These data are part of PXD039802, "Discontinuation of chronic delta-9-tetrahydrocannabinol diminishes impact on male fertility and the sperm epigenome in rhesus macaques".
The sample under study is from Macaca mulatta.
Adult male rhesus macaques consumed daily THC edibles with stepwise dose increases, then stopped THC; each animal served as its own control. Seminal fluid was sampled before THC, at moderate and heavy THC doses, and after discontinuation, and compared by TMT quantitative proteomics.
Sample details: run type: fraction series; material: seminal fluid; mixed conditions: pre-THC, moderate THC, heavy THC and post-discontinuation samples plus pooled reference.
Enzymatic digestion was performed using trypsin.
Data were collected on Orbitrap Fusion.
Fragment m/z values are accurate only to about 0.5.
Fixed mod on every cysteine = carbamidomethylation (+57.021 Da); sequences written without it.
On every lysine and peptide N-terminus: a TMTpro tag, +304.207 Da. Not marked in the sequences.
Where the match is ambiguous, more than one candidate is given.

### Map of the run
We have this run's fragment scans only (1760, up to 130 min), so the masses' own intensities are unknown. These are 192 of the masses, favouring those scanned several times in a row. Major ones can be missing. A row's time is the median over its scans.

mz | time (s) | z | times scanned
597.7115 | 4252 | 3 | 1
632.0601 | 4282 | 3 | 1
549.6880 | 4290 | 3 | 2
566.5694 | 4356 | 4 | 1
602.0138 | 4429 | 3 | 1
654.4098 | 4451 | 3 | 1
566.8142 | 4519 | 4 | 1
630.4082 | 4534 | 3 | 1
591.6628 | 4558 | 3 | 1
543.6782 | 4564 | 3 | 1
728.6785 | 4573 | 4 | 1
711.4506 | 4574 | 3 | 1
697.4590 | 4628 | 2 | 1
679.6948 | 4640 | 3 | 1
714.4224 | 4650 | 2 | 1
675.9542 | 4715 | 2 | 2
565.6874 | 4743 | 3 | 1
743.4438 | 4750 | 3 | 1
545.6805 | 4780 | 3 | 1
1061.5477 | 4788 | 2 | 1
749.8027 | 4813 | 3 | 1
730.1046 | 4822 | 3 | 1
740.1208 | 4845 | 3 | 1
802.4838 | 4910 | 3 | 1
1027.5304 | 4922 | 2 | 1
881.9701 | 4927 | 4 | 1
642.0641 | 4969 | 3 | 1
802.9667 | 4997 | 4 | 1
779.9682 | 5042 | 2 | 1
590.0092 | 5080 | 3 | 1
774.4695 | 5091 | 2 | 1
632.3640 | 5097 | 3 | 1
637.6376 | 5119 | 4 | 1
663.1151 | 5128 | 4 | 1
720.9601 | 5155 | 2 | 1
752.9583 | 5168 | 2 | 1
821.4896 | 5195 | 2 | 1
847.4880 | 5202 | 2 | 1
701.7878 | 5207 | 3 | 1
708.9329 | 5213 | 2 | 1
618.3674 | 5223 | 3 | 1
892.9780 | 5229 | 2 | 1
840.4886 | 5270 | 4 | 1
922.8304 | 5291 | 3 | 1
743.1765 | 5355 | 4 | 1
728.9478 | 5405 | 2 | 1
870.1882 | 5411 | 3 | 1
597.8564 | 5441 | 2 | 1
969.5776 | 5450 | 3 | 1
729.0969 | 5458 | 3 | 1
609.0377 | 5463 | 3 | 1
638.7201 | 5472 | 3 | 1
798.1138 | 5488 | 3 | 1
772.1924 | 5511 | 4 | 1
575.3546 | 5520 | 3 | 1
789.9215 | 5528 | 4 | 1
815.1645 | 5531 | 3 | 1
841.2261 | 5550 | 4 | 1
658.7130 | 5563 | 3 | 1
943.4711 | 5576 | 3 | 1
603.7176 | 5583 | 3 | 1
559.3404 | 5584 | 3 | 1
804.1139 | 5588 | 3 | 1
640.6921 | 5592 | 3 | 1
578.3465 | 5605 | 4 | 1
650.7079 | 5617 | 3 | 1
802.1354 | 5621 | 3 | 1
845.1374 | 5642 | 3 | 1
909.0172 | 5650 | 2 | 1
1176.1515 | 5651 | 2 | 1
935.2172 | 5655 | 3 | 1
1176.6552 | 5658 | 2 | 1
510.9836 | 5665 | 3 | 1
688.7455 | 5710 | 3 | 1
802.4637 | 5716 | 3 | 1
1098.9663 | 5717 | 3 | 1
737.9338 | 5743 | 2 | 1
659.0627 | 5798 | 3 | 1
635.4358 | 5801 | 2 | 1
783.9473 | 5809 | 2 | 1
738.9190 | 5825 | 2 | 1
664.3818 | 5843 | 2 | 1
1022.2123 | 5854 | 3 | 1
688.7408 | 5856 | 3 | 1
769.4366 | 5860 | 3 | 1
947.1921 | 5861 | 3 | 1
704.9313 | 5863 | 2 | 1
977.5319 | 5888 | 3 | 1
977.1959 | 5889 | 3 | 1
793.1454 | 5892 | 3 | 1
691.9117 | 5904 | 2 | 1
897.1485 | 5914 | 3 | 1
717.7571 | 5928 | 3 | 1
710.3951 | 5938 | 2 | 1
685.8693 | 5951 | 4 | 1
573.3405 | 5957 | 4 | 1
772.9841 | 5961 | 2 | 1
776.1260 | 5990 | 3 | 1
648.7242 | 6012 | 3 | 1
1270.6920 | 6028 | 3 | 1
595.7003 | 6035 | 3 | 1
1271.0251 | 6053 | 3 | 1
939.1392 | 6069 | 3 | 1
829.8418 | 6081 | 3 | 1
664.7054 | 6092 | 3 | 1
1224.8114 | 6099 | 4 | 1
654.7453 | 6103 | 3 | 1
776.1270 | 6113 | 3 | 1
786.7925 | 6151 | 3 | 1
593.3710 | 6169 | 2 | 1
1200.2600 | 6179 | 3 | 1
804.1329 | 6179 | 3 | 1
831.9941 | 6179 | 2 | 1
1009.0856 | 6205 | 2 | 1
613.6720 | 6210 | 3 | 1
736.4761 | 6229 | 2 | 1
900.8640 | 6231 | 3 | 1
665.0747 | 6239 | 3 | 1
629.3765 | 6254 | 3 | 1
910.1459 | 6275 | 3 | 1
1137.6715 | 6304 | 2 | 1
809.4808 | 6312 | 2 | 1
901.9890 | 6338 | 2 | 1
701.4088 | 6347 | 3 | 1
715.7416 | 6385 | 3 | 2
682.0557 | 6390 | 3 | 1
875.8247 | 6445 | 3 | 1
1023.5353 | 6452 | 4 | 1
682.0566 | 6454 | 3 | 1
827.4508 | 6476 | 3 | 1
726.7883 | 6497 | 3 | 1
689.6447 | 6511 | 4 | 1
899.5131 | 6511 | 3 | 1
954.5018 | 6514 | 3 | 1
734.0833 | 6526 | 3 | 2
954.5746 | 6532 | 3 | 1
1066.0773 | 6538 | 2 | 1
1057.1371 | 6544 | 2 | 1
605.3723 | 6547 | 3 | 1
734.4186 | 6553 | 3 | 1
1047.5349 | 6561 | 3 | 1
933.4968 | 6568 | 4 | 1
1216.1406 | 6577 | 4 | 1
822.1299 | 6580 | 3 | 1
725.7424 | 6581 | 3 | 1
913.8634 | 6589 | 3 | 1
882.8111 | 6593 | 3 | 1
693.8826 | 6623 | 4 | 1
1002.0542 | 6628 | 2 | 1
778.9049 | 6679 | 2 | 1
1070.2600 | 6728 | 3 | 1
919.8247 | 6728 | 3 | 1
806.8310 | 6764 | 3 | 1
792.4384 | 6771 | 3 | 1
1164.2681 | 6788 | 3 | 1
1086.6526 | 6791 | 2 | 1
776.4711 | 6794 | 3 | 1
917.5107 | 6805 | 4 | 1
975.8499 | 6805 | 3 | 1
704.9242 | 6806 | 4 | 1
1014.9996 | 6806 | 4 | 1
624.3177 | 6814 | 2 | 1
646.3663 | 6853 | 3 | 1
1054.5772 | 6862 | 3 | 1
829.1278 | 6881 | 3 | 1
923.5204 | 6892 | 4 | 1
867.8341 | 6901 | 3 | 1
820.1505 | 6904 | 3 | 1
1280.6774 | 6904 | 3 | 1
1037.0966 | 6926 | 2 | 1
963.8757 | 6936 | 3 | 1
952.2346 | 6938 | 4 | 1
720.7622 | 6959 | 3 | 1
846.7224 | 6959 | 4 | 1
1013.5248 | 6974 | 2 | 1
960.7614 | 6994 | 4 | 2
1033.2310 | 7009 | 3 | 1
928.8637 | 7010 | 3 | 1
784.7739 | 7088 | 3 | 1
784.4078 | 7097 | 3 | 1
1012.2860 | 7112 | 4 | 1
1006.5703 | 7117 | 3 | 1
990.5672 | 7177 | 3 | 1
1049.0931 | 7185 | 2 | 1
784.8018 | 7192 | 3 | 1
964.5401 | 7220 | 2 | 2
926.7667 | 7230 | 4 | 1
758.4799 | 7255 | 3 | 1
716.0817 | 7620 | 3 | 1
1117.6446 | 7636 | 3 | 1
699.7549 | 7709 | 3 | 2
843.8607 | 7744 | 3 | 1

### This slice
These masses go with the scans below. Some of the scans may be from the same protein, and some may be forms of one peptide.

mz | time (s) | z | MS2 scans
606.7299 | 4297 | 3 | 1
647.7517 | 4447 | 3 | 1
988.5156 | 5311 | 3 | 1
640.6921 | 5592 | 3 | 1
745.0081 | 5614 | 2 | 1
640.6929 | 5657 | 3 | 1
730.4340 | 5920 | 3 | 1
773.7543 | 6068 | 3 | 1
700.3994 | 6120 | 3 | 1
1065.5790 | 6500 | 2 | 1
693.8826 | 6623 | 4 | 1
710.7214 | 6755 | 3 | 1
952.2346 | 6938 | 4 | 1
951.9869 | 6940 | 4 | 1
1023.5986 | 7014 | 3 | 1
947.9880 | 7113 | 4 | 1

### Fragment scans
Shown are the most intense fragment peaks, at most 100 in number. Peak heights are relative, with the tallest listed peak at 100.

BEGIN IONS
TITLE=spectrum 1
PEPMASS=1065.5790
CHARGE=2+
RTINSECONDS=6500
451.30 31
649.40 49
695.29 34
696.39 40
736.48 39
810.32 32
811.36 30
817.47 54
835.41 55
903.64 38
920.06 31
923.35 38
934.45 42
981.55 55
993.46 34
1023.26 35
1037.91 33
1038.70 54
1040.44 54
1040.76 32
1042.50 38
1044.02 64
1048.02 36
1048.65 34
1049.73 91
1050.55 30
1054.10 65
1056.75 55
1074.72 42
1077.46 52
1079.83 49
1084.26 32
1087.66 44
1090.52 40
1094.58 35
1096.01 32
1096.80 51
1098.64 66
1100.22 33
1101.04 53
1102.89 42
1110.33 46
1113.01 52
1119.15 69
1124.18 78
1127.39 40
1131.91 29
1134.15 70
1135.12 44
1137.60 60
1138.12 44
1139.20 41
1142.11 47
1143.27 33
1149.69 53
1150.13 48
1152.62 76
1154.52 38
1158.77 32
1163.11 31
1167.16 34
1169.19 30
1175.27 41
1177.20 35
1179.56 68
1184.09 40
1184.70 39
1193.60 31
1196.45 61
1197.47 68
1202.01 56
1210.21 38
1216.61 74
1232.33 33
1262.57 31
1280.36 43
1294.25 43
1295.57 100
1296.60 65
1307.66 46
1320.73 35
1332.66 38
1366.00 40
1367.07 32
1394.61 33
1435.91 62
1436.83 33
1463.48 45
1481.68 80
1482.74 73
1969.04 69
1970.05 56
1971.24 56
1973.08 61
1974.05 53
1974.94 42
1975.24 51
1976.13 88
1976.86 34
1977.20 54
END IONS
Candidates:
1. SGTVSVVCLLNNFYPR, probability 80%
From: IGKC*02 (IGKC, A0AA48P8U3), if the peptide is right
Annotation: 1295.57 [y(10)] | 1481.68 [y(12)] | 1482.74 [y(12) M+1] | 1296.60 [y(10) M+1] | 1196.45 [y(9)] | 835.41 [b(6)] | 1056.75 [prec-H2O^2] | 649.40 [b(4)] | 934.45 [b(7)] | 696.39 [y(5)] | 736.48 [b(5)] | 923.35 [y(7)] | 1320.73 [b(10)] | 1094.58 [b(8)] | 1394.61 [y(11)] | 810.32 [y(6)]

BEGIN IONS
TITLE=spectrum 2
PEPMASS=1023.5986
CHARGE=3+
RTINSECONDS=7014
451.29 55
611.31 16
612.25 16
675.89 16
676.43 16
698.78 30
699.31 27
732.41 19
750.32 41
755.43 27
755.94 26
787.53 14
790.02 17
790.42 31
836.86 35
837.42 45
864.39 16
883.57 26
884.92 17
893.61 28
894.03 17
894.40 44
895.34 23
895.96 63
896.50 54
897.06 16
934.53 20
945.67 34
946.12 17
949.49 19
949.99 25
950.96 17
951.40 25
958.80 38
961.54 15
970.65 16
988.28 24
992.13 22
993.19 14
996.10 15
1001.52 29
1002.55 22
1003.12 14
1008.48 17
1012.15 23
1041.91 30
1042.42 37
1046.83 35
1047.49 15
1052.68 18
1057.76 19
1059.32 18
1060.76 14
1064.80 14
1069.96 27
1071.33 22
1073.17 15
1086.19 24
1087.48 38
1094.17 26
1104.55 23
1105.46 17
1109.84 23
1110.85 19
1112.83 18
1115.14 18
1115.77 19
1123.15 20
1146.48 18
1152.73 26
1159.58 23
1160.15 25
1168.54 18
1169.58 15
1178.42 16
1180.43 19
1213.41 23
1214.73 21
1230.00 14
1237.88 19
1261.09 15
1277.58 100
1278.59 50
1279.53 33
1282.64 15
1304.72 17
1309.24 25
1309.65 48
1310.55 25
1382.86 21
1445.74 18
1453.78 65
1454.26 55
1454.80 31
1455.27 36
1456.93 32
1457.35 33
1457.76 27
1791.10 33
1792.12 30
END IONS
Candidates:
1. AVCDNSLNVPDDILQLLKK with an M+1 precursor, probability 98%
From: Dipeptidase 3 (DPEP3, F7G4B9)
Annotation: 1277.58 [b(9)] | 895.96 [y(10)^2] | 451.29 [y(1)] | 1278.59 [b(9) M+1] | 1309.65 [b(18)^2] | 750.32 [b(4)] | 945.67 [y(11)^2] | 1791.10 [y(10)] | 1792.12 [y(10) M+1] | 883.57 [y(2)] | 951.40 [b(6)] | 1160.15 [y(15)^2] | 1109.84 [y(4)] | 1110.85 [y(4) M+1] | 1237.88 [y(5)] | 732.41 [b(4)-H2O or y(7)^2] | 1059.32 [y(13)^2] | 790.02 [y(8)^2] | 1178.42 [b(8)] | 864.39 [b(5)] | 675.89 [y(6)^2] | 1047.49 [b(7)-NH3] | 1003.12 [y(12)^2]

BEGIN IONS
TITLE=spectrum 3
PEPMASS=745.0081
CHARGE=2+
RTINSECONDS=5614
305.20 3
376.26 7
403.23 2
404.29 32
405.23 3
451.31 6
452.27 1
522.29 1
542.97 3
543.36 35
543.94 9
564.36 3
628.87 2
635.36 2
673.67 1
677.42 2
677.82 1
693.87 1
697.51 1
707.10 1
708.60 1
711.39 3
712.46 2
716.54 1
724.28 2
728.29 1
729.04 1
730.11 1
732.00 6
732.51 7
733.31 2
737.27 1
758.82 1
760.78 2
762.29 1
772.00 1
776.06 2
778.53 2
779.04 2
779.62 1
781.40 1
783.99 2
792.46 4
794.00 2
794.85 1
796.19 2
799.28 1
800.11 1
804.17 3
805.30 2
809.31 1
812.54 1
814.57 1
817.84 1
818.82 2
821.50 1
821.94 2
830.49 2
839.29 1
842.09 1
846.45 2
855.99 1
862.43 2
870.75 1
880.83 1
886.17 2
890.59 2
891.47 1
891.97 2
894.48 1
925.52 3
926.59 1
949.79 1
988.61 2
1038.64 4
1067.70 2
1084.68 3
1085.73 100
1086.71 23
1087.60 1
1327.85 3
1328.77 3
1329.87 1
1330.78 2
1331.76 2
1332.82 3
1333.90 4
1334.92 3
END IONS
Candidates:
1. VPPLTLLK, probability 99%
From: Serpin family F member 2 (SERPINF2, F7BTD3)
Annotation: 1085.73 [y(7)] | 543.36 [y(7)^2] | 404.29 [b(1)] | 1086.71 [y(7) M+1] | 376.26 [a(1)] | 451.31 [y(1)] | 1038.64 [b(7)] | 564.36 [y(2)] | 405.23 [b(1) M+1] | 711.39 [b(4)] | 925.52 [b(6)] | 778.53 [y(4)] | 677.42 [y(3)] | 452.27 [y(1) M+1] | 926.59 [b(6) M+1]

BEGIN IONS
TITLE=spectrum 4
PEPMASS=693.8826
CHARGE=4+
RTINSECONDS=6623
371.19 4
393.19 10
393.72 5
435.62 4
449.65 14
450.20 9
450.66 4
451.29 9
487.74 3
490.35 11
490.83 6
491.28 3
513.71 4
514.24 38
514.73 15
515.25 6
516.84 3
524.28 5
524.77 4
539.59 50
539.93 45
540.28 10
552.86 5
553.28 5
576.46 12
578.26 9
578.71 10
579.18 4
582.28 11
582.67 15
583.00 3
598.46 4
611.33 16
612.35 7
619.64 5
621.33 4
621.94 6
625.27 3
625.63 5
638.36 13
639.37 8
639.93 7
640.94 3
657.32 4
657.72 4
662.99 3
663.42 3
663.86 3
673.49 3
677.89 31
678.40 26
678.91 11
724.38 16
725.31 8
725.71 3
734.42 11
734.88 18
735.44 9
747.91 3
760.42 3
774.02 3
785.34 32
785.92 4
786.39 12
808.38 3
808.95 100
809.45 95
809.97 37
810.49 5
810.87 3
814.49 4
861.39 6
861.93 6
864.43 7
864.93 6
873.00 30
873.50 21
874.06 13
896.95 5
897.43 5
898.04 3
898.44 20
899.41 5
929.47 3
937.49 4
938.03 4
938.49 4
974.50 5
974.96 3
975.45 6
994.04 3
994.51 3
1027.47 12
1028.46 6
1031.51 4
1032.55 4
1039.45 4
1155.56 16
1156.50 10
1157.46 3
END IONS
Candidates:
1. WFM(ox)LEQPEIQVAHFPFK with an M+1 precursor, probability 99%
From: Serpin family F member 2 (SERPINF2, F7BTD3)
Annotation: 808.95 [y(11)^2] | 539.59 [y(11)^3] | 514.24 [b(5)^2] | 785.34 [b(3)] | 873.00 [y(12)^2] | 678.40 [y(3)-NH3] | 898.44 [b(4)] | 1155.56 [b(6)] | 582.67 [y(12)^3] | 638.36 [b(2)] | 1027.47 [b(5)] | 490.35 [y(5)^2] | 1156.50 [b(6) M+1] | 393.19 [b(3)^2] | 451.29 [y(1)] | 578.26 [b(6)^2] | 1028.46 [b(5) M+1] | 899.41 [b(4) M+1] | 937.49 [y(13)^2] | 1032.55 [y(6)-H2O] | 994.04 [y(14)^2]

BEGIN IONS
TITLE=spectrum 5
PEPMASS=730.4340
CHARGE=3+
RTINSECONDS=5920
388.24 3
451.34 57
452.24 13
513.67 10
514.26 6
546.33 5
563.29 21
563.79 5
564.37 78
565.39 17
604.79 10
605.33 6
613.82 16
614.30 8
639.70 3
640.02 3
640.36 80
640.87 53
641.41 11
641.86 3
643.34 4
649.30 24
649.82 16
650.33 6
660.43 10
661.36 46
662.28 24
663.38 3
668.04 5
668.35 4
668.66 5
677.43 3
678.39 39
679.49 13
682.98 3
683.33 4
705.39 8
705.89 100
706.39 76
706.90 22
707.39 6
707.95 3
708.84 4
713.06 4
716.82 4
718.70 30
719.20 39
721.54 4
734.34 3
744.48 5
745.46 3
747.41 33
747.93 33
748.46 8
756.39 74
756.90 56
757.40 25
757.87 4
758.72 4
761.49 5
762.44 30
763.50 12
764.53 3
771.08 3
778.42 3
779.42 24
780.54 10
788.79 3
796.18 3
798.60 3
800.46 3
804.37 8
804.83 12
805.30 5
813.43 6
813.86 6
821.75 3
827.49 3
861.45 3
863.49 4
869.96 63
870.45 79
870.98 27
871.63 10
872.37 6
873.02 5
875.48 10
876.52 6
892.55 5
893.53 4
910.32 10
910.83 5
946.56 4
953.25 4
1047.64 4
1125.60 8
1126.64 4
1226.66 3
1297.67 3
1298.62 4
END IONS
Candidates:
1. YLGPQYVTAITNLK, probability 99%
From: Lactotransferrin (LTF, F7BYZ5)
Annotation: 705.89 [b(10)^2] | 640.36 [b(9)-H2O^2] | 870.45 [b(13)^2] | 564.37 [y(2)] | 756.39 [b(11)^2] | 451.34 [y(1)] | 678.39 [y(3)] | 747.41 [b(11)-H2O^2] | 779.42 [y(4)] | 649.30 [b(9)^2] | 563.29 [b(7)^2 or b(2)-H2O] | 565.39 [y(2) M+1] | 613.82 [b(8)^2] | 452.24 [y(1) M+1] | 679.49 [y(3) M+1] | 604.79 [b(8)-H2O^2] | 875.48 [y(5)-NH3] | 660.43 [y(3)-H2O] | 780.54 [y(4) M+1] | 1125.60 [b(7)] | 876.52 [y(5)-NH3 M+1] | 892.55 [y(5)] | 761.49 [y(4)-H2O] | 1126.64 [b(7) M+1] | 863.49 [b(5)] | 1297.67 [b(9)] | 1226.66 [b(8)]

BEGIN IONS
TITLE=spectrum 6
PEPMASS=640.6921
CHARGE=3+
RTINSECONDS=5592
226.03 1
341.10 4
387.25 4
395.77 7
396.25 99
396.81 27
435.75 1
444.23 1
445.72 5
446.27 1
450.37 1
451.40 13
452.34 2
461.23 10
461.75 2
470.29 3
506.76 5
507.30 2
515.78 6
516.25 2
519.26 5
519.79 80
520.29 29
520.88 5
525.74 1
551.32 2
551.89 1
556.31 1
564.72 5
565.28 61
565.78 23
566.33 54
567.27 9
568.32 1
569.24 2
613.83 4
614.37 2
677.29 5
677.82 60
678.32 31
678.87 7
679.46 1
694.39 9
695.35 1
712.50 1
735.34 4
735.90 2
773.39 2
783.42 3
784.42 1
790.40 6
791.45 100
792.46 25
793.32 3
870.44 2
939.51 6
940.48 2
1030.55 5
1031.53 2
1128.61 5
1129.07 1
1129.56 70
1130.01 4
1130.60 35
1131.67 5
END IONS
Candidates:
1. FFLASCVPGADK, probability 99%
From: Lactotransferrin (LTF, F7BYZ5)
Annotation: 791.45 [y(5)] | 396.25 [y(5)^2] | 1129.56 [b(7)] | 565.28 [b(7)^2] | 677.82 [b(10)^2] | 566.33 [y(2)] | 792.46 [y(5) M+1] | 451.40 [y(1)] | 694.39 [y(4)] | 567.27 [y(2) M+1] | 515.78 [b(6)^2] | 506.76 [b(6)-H2O^2] | 1030.55 [b(6)] | 445.72 [y(6)^2] | 613.83 [b(8)^2] | 783.42 [b(4)] | 1031.53 [b(6) M+1] | 695.35 [y(4) M+1] | 784.42 [b(4) M+1]

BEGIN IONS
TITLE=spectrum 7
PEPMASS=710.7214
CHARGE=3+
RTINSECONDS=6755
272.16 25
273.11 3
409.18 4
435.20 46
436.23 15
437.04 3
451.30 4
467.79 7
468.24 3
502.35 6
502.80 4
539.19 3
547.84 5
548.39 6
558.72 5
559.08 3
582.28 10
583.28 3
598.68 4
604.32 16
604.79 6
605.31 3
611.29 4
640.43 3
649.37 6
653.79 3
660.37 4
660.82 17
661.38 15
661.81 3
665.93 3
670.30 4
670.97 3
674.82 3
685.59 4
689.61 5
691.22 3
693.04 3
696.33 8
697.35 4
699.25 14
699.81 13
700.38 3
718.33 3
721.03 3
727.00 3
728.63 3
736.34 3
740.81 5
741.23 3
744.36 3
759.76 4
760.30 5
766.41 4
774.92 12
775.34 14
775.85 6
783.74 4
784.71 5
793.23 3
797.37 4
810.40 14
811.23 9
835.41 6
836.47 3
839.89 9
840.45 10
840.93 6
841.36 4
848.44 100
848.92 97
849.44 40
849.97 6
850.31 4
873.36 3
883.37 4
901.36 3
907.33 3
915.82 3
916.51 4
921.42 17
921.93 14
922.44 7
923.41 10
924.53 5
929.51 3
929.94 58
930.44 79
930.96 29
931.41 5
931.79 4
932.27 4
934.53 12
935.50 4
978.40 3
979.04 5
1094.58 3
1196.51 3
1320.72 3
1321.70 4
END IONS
Candidates:
1. SGTVSVVCLLNNFYPR, probability 90%
From: IGKC*02 (IGKC, A0AA48P8U3)
Annotation: 848.44 [b(13)^2] | 930.44 [b(14)^2] | 435.20 [y(3)] | 272.16 [y(2)] | 921.42 [b(14)-H2O^2 or b(14)-NH3^2] | 660.82 [b(10)^2] | 604.32 [b(9)^2] | 436.23 [y(3) M+1] | 775.34 [b(12)^2] | 810.40 [y(6)] | 934.53 [b(7)] | 923.41 [y(7)] | 582.28 [y(4)] | 839.89 [b(13)-H2O^2 or b(13)-NH3^2] | 696.33 [y(5)] | 835.41 [b(6)] | 649.37 [b(4)] | 924.53 [y(7) M+1] | 935.50 [b(7) M+1] | 916.51 [b(7)-H2O] | 697.35 [y(5) M+1] | 836.47 [b(6) M+1] | 1196.51 [y(9)] | 1320.72 [b(10)] | 736.34 [b(5)] | 1094.58 [b(8)] | 583.28 [y(4) M+1]

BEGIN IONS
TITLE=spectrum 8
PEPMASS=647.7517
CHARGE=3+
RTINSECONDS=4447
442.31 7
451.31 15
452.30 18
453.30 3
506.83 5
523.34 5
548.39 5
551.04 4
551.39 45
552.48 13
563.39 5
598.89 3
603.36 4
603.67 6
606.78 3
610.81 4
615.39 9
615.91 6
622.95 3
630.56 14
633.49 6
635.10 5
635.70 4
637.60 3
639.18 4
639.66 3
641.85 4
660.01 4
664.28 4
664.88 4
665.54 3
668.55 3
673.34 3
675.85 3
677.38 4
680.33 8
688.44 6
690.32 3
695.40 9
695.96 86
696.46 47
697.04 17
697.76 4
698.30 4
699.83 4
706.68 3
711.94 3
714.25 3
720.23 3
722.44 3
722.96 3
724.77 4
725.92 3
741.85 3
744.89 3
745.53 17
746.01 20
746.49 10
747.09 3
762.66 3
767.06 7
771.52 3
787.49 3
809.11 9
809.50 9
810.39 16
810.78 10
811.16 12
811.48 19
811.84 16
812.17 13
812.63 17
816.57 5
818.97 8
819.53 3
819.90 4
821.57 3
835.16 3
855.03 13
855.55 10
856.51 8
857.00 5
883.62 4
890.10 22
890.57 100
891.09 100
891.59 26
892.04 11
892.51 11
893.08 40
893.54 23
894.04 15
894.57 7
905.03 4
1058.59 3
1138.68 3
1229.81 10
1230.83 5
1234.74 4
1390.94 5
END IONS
Candidates:
1. FVPPALEKK, probability 99%
From: NAD(P)H-hydrate epimerase (NAXE, A0A1D5Q3K1)
Annotation: 695.96 [y(7)^2] | 551.39 [b(2)] | 452.30 [b(1)] | 745.53 [b(4) or y(8)^2] | 451.31 [y(1)] | 630.56 [b(3)-H2O] | 552.48 [b(2) M+1] | 563.39 [y(4)^2] | 816.57 [b(5)] | 523.34 [a(2)] | 1390.94 [y(7)] | 883.62 [y(2)] | 598.89 [y(5)^2] | 1058.59 [b(7)] | 453.30 [b(1) M+1]

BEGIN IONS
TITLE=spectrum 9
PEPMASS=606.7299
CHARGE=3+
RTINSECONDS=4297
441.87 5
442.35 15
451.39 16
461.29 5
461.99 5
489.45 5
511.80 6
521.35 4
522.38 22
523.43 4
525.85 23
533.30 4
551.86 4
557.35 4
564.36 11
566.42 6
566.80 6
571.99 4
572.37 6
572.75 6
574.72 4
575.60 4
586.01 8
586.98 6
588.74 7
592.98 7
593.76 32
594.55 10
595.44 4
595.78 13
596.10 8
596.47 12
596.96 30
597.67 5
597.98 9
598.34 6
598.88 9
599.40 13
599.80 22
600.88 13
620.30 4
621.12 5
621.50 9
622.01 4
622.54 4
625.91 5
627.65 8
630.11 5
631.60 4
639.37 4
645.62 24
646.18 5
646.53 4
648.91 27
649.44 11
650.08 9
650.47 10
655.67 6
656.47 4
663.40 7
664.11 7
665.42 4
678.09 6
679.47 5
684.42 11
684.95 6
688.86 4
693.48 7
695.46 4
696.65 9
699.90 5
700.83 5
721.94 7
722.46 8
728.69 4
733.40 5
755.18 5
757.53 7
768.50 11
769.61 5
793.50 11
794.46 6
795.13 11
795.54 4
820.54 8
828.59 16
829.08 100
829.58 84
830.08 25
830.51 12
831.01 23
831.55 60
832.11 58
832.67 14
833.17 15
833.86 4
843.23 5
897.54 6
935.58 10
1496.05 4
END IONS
Candidates:
1. ALKEFVAK, probability 90%
From: NEDD8-activating enzyme E1 regulatory subunit (NAE1, H9G1D3)
Annotation: 648.91 [b(6)^2] | 525.85 [b(4)^2] | 599.80 [b(5)^2] | 522.38 [y(2)] | 451.39 [y(1)] | 684.42 [b(7)^2] | 768.50 [y(4)] | 621.50 [y(3)] | 722.46 [y(7)^2] | 897.54 [y(5)] | 769.61 [y(4) M+1] | 489.45 [b(2)] | 665.42 [y(6)^2] | 523.43 [y(2) M+1]

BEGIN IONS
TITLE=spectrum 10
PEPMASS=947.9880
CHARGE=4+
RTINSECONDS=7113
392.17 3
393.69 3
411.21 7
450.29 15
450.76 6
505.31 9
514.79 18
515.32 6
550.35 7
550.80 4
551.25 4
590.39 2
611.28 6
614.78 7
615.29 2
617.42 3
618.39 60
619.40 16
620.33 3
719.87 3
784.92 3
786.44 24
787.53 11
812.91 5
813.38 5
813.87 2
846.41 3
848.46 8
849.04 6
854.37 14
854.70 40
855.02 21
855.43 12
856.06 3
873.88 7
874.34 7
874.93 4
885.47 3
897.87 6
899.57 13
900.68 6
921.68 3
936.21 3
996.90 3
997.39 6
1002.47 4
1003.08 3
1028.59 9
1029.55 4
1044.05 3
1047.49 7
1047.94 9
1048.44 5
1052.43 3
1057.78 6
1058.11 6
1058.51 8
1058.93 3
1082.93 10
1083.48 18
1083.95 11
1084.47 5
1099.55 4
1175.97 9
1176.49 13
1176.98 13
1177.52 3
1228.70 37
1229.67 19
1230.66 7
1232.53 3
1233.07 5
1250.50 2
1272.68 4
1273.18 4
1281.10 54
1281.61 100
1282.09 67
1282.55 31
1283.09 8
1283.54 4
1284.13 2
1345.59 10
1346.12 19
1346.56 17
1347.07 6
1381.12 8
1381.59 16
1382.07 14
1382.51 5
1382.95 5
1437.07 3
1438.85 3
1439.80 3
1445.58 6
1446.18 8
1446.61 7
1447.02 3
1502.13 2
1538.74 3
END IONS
Candidates:
1. SLLPALEAEPLWATVFGSQSHHEVTMSYPMR, probability 99%
From: N-sulfoglucosamine sulfohydrolase (SGSH, F7HHZ9)
Annotation: 618.39 [b(3)] | 1281.10 [y(22)^2] | 854.70 [y(22)^3] | 1228.70 [b(9)] | 786.44 [b(5)] | 1346.12 [y(23)^2] | 1229.67 [b(9) M+1] | 1083.48 [y(19)^2] | 514.79 [b(7)^2] | 619.40 [b(3) M+1] | 1381.59 [y(24)^2] | 450.29 [b(6)^2] | 1176.49 [y(20)^2] | 899.57 [b(6)] | 787.53 [b(5) M+1] | 1028.59 [b(7)] | 505.31 [b(2)] | 1047.94 [y(18)^2] | 848.46 [b(13)^2 or y(22)-H2O^3] | 873.88 [y(15)^2] | 900.68 [b(6) M+1] | 1099.55 [b(8)] | 1029.55 [b(7) M+1] | 392.17 [b(1)] | 1439.80 [b(11) M+1] | 885.47 [y(7)] | 1438.85 [b(11)] | 590.39 [a(3)] | 1250.50 [y(10)]

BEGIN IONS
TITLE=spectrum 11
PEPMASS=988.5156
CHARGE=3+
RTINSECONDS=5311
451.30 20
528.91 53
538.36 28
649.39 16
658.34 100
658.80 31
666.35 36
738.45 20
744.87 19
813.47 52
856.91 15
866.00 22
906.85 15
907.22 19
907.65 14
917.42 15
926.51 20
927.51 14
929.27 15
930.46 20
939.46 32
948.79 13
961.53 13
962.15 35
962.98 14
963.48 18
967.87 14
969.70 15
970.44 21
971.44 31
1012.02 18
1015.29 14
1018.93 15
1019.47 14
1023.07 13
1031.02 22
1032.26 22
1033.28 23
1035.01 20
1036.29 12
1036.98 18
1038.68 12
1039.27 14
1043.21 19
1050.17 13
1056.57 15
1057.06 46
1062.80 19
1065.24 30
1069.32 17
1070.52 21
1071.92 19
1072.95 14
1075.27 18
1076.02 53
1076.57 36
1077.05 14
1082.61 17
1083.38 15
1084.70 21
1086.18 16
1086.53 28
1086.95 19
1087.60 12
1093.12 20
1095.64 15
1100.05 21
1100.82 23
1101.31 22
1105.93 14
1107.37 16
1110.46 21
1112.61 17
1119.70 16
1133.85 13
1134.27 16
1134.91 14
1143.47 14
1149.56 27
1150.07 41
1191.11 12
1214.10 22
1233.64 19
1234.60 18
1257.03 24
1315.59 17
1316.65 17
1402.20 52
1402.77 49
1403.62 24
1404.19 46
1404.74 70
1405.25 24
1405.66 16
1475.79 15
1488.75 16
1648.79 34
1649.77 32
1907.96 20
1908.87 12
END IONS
Candidates:
1. FGKN(deam)GSDCPGTFCLFQSK, probability 95%
From: Lactotransferrin (LTF, F7BYZ5)
Annotation: 658.34 [b(7)^2] | 528.91 [b(4)^2] | 1076.02 [b(14)^2] | 813.47 [y(4)] | 666.35 [y(3)] | 1648.79 [y(11)] | 939.46 [b(12)^2] | 1649.77 [y(11) M+1] | 538.36 [y(2)] | 1086.53 [y(6)] | 1149.56 [b(15)^2] | 1257.03 [b(17)^2 or y(17)^2] | 866.00 [b(11)^2] | 738.45 [b(8)^2] | 1907.96 [y(14)] | 930.46 [b(12)-H2O^2] | 451.30 [y(1)] | 926.51 [y(5)] | 1233.64 [y(7)] | 744.87 [y(10)^2] | 1234.60 [y(7) M+1] | 1012.02 [y(15)^2] | 1316.65 [y(8)-H2O] | 1488.75 [y(10)] | 1056.57 [b(4)] | 1475.79 [b(8)] | 856.91 [b(11)-H2O^2] | 1095.64 [b(5)-H2O] | 927.51 [y(5) M+1] | 1019.47 [b(13)^2] | 1908.87 [y(14) M+1]

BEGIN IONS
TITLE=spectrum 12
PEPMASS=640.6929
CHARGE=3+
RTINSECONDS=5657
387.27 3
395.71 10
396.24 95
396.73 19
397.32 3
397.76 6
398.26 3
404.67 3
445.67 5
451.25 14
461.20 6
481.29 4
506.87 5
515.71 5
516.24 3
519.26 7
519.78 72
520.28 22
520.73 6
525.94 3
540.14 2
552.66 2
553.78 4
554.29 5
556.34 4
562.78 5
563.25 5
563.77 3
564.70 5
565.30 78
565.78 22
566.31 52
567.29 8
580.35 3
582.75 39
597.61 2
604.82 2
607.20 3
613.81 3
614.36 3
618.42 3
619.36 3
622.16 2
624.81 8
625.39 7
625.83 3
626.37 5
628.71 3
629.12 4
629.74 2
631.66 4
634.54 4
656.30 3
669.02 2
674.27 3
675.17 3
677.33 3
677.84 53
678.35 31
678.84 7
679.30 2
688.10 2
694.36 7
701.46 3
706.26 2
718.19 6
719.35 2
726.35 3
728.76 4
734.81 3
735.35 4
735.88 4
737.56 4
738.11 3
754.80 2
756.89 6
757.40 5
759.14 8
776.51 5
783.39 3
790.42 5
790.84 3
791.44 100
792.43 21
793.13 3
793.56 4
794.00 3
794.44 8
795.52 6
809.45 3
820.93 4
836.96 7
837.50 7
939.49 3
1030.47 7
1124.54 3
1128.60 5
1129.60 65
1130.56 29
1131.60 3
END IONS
Same precursor as scan 6. The peaks in common include scan 6's b(6), b(7), b(7)^2, b(10)^2, y(1), y(2), y(5) and y(5)^2.
Candidates:
1. FFLASCVPGADK, probability 99%
From: Lactotransferrin (LTF, F7BYZ5)
Annotation: 791.44 [y(5)] | 396.24 [y(5)^2] | 565.30 [b(7)^2] | 1129.60 [b(7)] | 677.84 [b(10)^2] | 566.31 [y(2)] | 1130.56 [b(7) M+1] | 792.43 [y(5) M+1] | 451.25 [y(1)] | 567.29 [y(2) M+1] | 1030.47 [b(6)] | 783.39 [b(4)]

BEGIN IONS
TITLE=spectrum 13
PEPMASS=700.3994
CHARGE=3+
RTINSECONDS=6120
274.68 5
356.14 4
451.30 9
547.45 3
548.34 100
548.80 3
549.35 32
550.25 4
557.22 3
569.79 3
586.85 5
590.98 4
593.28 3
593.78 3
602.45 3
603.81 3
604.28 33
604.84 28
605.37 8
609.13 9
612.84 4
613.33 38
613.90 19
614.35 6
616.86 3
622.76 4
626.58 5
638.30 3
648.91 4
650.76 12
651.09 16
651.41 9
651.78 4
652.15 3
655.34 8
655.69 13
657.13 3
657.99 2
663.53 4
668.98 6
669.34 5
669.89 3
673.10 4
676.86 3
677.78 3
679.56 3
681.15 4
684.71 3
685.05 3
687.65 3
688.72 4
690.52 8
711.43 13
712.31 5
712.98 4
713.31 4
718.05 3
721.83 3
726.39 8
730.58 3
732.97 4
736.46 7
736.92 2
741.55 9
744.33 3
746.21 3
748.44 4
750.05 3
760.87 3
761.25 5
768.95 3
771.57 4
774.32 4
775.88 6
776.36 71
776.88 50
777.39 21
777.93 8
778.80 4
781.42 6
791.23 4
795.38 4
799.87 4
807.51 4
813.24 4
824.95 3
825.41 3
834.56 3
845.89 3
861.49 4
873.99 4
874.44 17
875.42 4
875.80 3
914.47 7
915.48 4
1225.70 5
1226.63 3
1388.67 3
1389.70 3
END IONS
Candidates:
1. LFGYEPTIYYPK, probability 99%
From: NAD(P)H-hydrate epimerase (NAXE, A0A1D5Q3K1)
Annotation: 548.34 [y(2)] | 776.36 [b(10)^2] | 613.33 [b(8)^2] | 604.28 [b(8)-H2O^2 or b(3)-H2O] | 874.44 [y(4)] | 711.43 [y(3)] | 451.30 [y(1)] | 914.47 [b(5)] | 712.31 [y(3) M+1] | 1225.70 [b(8)] | 875.42 [y(4) M+1] | 915.48 [b(5) M+1] | 1388.67 [b(9)] | 1389.70 [b(9) M+1] | 593.28 [y(7)^2] | 1226.63 [b(8) M+1] | 824.95 [b(11)^2]

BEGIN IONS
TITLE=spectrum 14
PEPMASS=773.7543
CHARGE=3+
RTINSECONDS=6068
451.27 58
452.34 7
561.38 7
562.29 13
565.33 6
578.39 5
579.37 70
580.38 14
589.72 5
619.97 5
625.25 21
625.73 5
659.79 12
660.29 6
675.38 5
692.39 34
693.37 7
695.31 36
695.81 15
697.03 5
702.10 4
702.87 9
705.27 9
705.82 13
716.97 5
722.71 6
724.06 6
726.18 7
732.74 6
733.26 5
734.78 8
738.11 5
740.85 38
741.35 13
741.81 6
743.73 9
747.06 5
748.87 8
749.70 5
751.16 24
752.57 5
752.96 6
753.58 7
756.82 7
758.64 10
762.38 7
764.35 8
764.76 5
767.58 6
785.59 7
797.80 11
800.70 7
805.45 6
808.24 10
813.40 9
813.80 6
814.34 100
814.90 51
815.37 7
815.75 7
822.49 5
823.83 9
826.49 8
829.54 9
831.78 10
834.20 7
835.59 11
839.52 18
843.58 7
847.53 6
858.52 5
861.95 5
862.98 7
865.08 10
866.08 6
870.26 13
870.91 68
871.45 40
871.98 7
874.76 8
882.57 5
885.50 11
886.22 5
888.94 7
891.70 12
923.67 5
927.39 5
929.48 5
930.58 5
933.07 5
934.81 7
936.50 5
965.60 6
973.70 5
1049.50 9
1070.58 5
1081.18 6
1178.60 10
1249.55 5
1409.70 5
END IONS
Candidates:
1. CSSSPLLEACAFLQK, probability 99%
From: Lactotransferrin (LTF, F7BYZ5)
Annotation: 814.34 [b(12)^2] | 579.37 [y(2)] | 870.91 [b(13)^2] | 451.27 [y(1)] | 740.85 [b(11)^2] | 692.39 [y(3)] | 625.25 [b(9)^2] | 839.52 [y(4)] | 580.38 [y(2) M+1] | 562.29 [y(2)-NH3 or y(7)-H2O^2] | 705.82 [b(10)^2] | 797.80 [y(11)^2] | 1178.60 [b(8)] | 1049.50 [b(7)] | 748.87 [y(10)^2] | 693.37 [y(3) M+1] | 452.34 [y(1) M+1] | 726.18 [b(4)] | 1409.70 [b(10)] | 1249.55 [b(9)] | 936.50 [b(6)] | 1070.58 [y(6)]

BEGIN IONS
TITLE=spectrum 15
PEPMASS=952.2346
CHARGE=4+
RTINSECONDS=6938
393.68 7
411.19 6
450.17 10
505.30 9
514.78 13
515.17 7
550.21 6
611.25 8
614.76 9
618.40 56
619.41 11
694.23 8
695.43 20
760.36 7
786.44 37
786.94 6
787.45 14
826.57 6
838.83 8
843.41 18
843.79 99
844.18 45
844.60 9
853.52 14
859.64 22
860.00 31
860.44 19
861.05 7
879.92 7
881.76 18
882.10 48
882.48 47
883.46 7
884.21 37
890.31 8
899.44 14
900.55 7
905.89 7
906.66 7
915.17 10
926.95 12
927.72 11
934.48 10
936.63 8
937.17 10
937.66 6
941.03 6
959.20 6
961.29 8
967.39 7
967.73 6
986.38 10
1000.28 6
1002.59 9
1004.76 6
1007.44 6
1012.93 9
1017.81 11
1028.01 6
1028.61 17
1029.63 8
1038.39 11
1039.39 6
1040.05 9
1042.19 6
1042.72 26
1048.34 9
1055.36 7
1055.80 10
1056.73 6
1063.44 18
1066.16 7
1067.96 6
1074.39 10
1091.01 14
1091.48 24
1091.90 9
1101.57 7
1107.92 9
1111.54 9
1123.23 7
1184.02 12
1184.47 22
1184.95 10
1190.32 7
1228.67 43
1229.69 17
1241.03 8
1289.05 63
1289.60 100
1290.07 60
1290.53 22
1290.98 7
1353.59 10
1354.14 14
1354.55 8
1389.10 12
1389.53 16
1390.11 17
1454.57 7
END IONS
Candidates:
1. SLLPALEAEPLWATVFGSQ(deam)SHHEVTM(ox)SYPMR, probability 25%
2. SLLPALEAEPLWATVFGSQSHHEVTM(ox)SYPMR with an M+1 precursor, probability 10%
From: N-sulfoglucosamine sulfohydrolase (SGSH, F7HHZ9), if the peptide is right
Annotation (best match): 1289.60 [y(22)^2] | 618.40 [b(3)] | 882.10 [y(15)^2] | 1228.67 [b(9)] | 786.44 [b(5)] | 860.00 [y(22)^3] | 1091.48 [y(19)^2] | 1184.47 [y(20)^2] | 1229.69 [b(9) M+1] | 1028.61 [b(7)] | 1390.11 [y(24)^2] | 899.44 [b(6)] | 1354.14 [y(23)^2] | 926.95 [y(24)^3] | 619.41 [b(3) M+1] | 1055.80 [y(18)^2] | 1111.54 [y(9)-H2O] | 505.30 [b(2)] | 1241.03 [y(21)^2] | 1029.63 [b(7) M+1] | 900.55 [b(6) M+1]

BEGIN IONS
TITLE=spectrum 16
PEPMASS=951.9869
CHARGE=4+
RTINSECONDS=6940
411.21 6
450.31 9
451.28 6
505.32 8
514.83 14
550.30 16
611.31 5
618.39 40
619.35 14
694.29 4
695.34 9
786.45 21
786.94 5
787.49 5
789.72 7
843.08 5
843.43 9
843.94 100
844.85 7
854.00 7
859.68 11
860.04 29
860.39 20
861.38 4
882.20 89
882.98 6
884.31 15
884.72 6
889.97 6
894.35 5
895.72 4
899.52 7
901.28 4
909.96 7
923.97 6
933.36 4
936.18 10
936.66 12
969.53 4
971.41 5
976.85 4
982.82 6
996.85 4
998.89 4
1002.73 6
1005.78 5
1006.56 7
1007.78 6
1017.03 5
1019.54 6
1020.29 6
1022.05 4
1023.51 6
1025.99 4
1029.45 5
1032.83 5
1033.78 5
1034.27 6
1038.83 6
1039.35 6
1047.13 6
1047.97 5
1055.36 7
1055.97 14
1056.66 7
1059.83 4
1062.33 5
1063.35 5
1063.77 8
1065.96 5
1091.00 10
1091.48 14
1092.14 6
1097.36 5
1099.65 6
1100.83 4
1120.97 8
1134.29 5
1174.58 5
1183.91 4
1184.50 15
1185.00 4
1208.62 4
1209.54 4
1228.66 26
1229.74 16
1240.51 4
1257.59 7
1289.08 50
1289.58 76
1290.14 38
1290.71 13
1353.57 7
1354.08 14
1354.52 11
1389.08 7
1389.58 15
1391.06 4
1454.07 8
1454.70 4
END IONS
Against scan 10, the neutral mass is about 16.00 Da heavier. The peaks in common include scan 10's b(2), b(3), b(5), b(6), b(6)^2, b(7)^2, b(8) and b(9). Shifted by that mass, divided by the ion's charge: that scan's y(7) to 901.28, y(15)^2 to 882.20, y(18)^2 to 1055.97, y(19)^2 to 1091.48, y(20)^2 to 1184.50.
Candidates:
1. SLLPALEAEPLWATVFGSQSHHEVTM(ox)SYPMR, probability 60%
2. SLLPALEAEPLWATVFGSQSHHEVTMSYPM(ox)R, probability 35%
From: N-sulfoglucosamine sulfohydrolase (SGSH, F7HHZ9)
Annotation (best match): 882.20 [y(15)^2] | 1289.58 [y(22)^2] | 618.39 [b(3)] | 860.04 [y(22)^3] | 1228.66 [b(9)] | 786.45 [b(5)] | 550.30 [b(8)^2] | 1229.74 [b(9) M+1] | 1184.50 [y(20)^2] | 884.31 [y(7)-NH3] | 1389.58 [y(24)^2] | 1354.08 [y(23)^2] | 1091.48 [y(19)^2] | 619.35 [b(3) M+1] | 514.83 [b(7)^2] | 1055.97 [y(18)^2] | 936.18 [b(23)^3] | 450.31 [b(6)^2] | 1454.07 [y(25)^2] | 505.32 [b(2)] | 899.52 [b(6)] | 1099.65 [b(8)] | 1240.51 [y(21)^2] | 1100.83 [b(8) M+1] | 901.28 [y(7)]

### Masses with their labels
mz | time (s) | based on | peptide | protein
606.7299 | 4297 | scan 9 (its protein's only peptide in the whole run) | ALKEFVAK | NAE1 (rests on one peptide)
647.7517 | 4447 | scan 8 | FVPPALEKK | NAXE
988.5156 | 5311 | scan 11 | FGKN(deam)GSDCPGTFCLFQSK | LTF
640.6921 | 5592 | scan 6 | FFLASCVPGADK | LTF
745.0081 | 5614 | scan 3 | VPPLTLLK | SERPINF2
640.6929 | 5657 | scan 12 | FFLASCVPGADK | LTF
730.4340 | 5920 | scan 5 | YLGPQYVTAITNLK | LTF
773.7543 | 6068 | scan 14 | CSSSPLLEACAFLQK | LTF
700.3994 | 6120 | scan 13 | LFGYEPTIYYPK | NAXE
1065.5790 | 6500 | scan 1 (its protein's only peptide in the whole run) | SGTVSVVCLLNNFYPR (uncertain) | IGKC, if the peptide is right (rests on one peptide)
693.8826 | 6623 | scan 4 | WFM(ox)LEQPEIQVAHFPFK with an M+1 precursor | SERPINF2
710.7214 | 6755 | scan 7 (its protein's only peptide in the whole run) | SGTVSVVCLLNNFYPR | IGKC (rests on one peptide)
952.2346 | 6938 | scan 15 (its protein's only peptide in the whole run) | SLLPALEAEPLWATVFGSQ(deam)SHHEVTM(ox)SYPMR (only a guess) | SGSH, if the peptide is right (rests on one peptide)
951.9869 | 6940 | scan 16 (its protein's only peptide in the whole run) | SLLPALEAEPLWATVFGSQSHHEVTM(ox)SYPMR (site uncertain) | SGSH (rests on one peptide)
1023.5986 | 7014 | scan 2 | AVCDNSLNVPDDILQLLKK with an M+1 precursor | DPEP3
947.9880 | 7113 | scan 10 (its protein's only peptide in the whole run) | SLLPALEAEPLWATVFGSQSHHEVTMSYPMR | SGSH (rests on one peptide)

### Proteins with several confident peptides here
- Scans 3 and 4: 2 peptides of Serpin family F member 2 (SERPINF2, F7BTD3). These scans cover residues 147-154 and 380-396 of its 594 residues.
- Scans 5, 6, 11, 12 and 14: 4 peptides of Lactotransferrin (LTF, F7BYZ5). These scans cover residues 171-182, 676-693, 718-731 and 733-747 of its 747 residues.
- Scans 8 and 13: 2 peptides of NAD(P)H-hydrate epimerase (NAXE, A0A1D5Q3K1). These scans cover residues 152-163 and 281-289 of its 307 residues.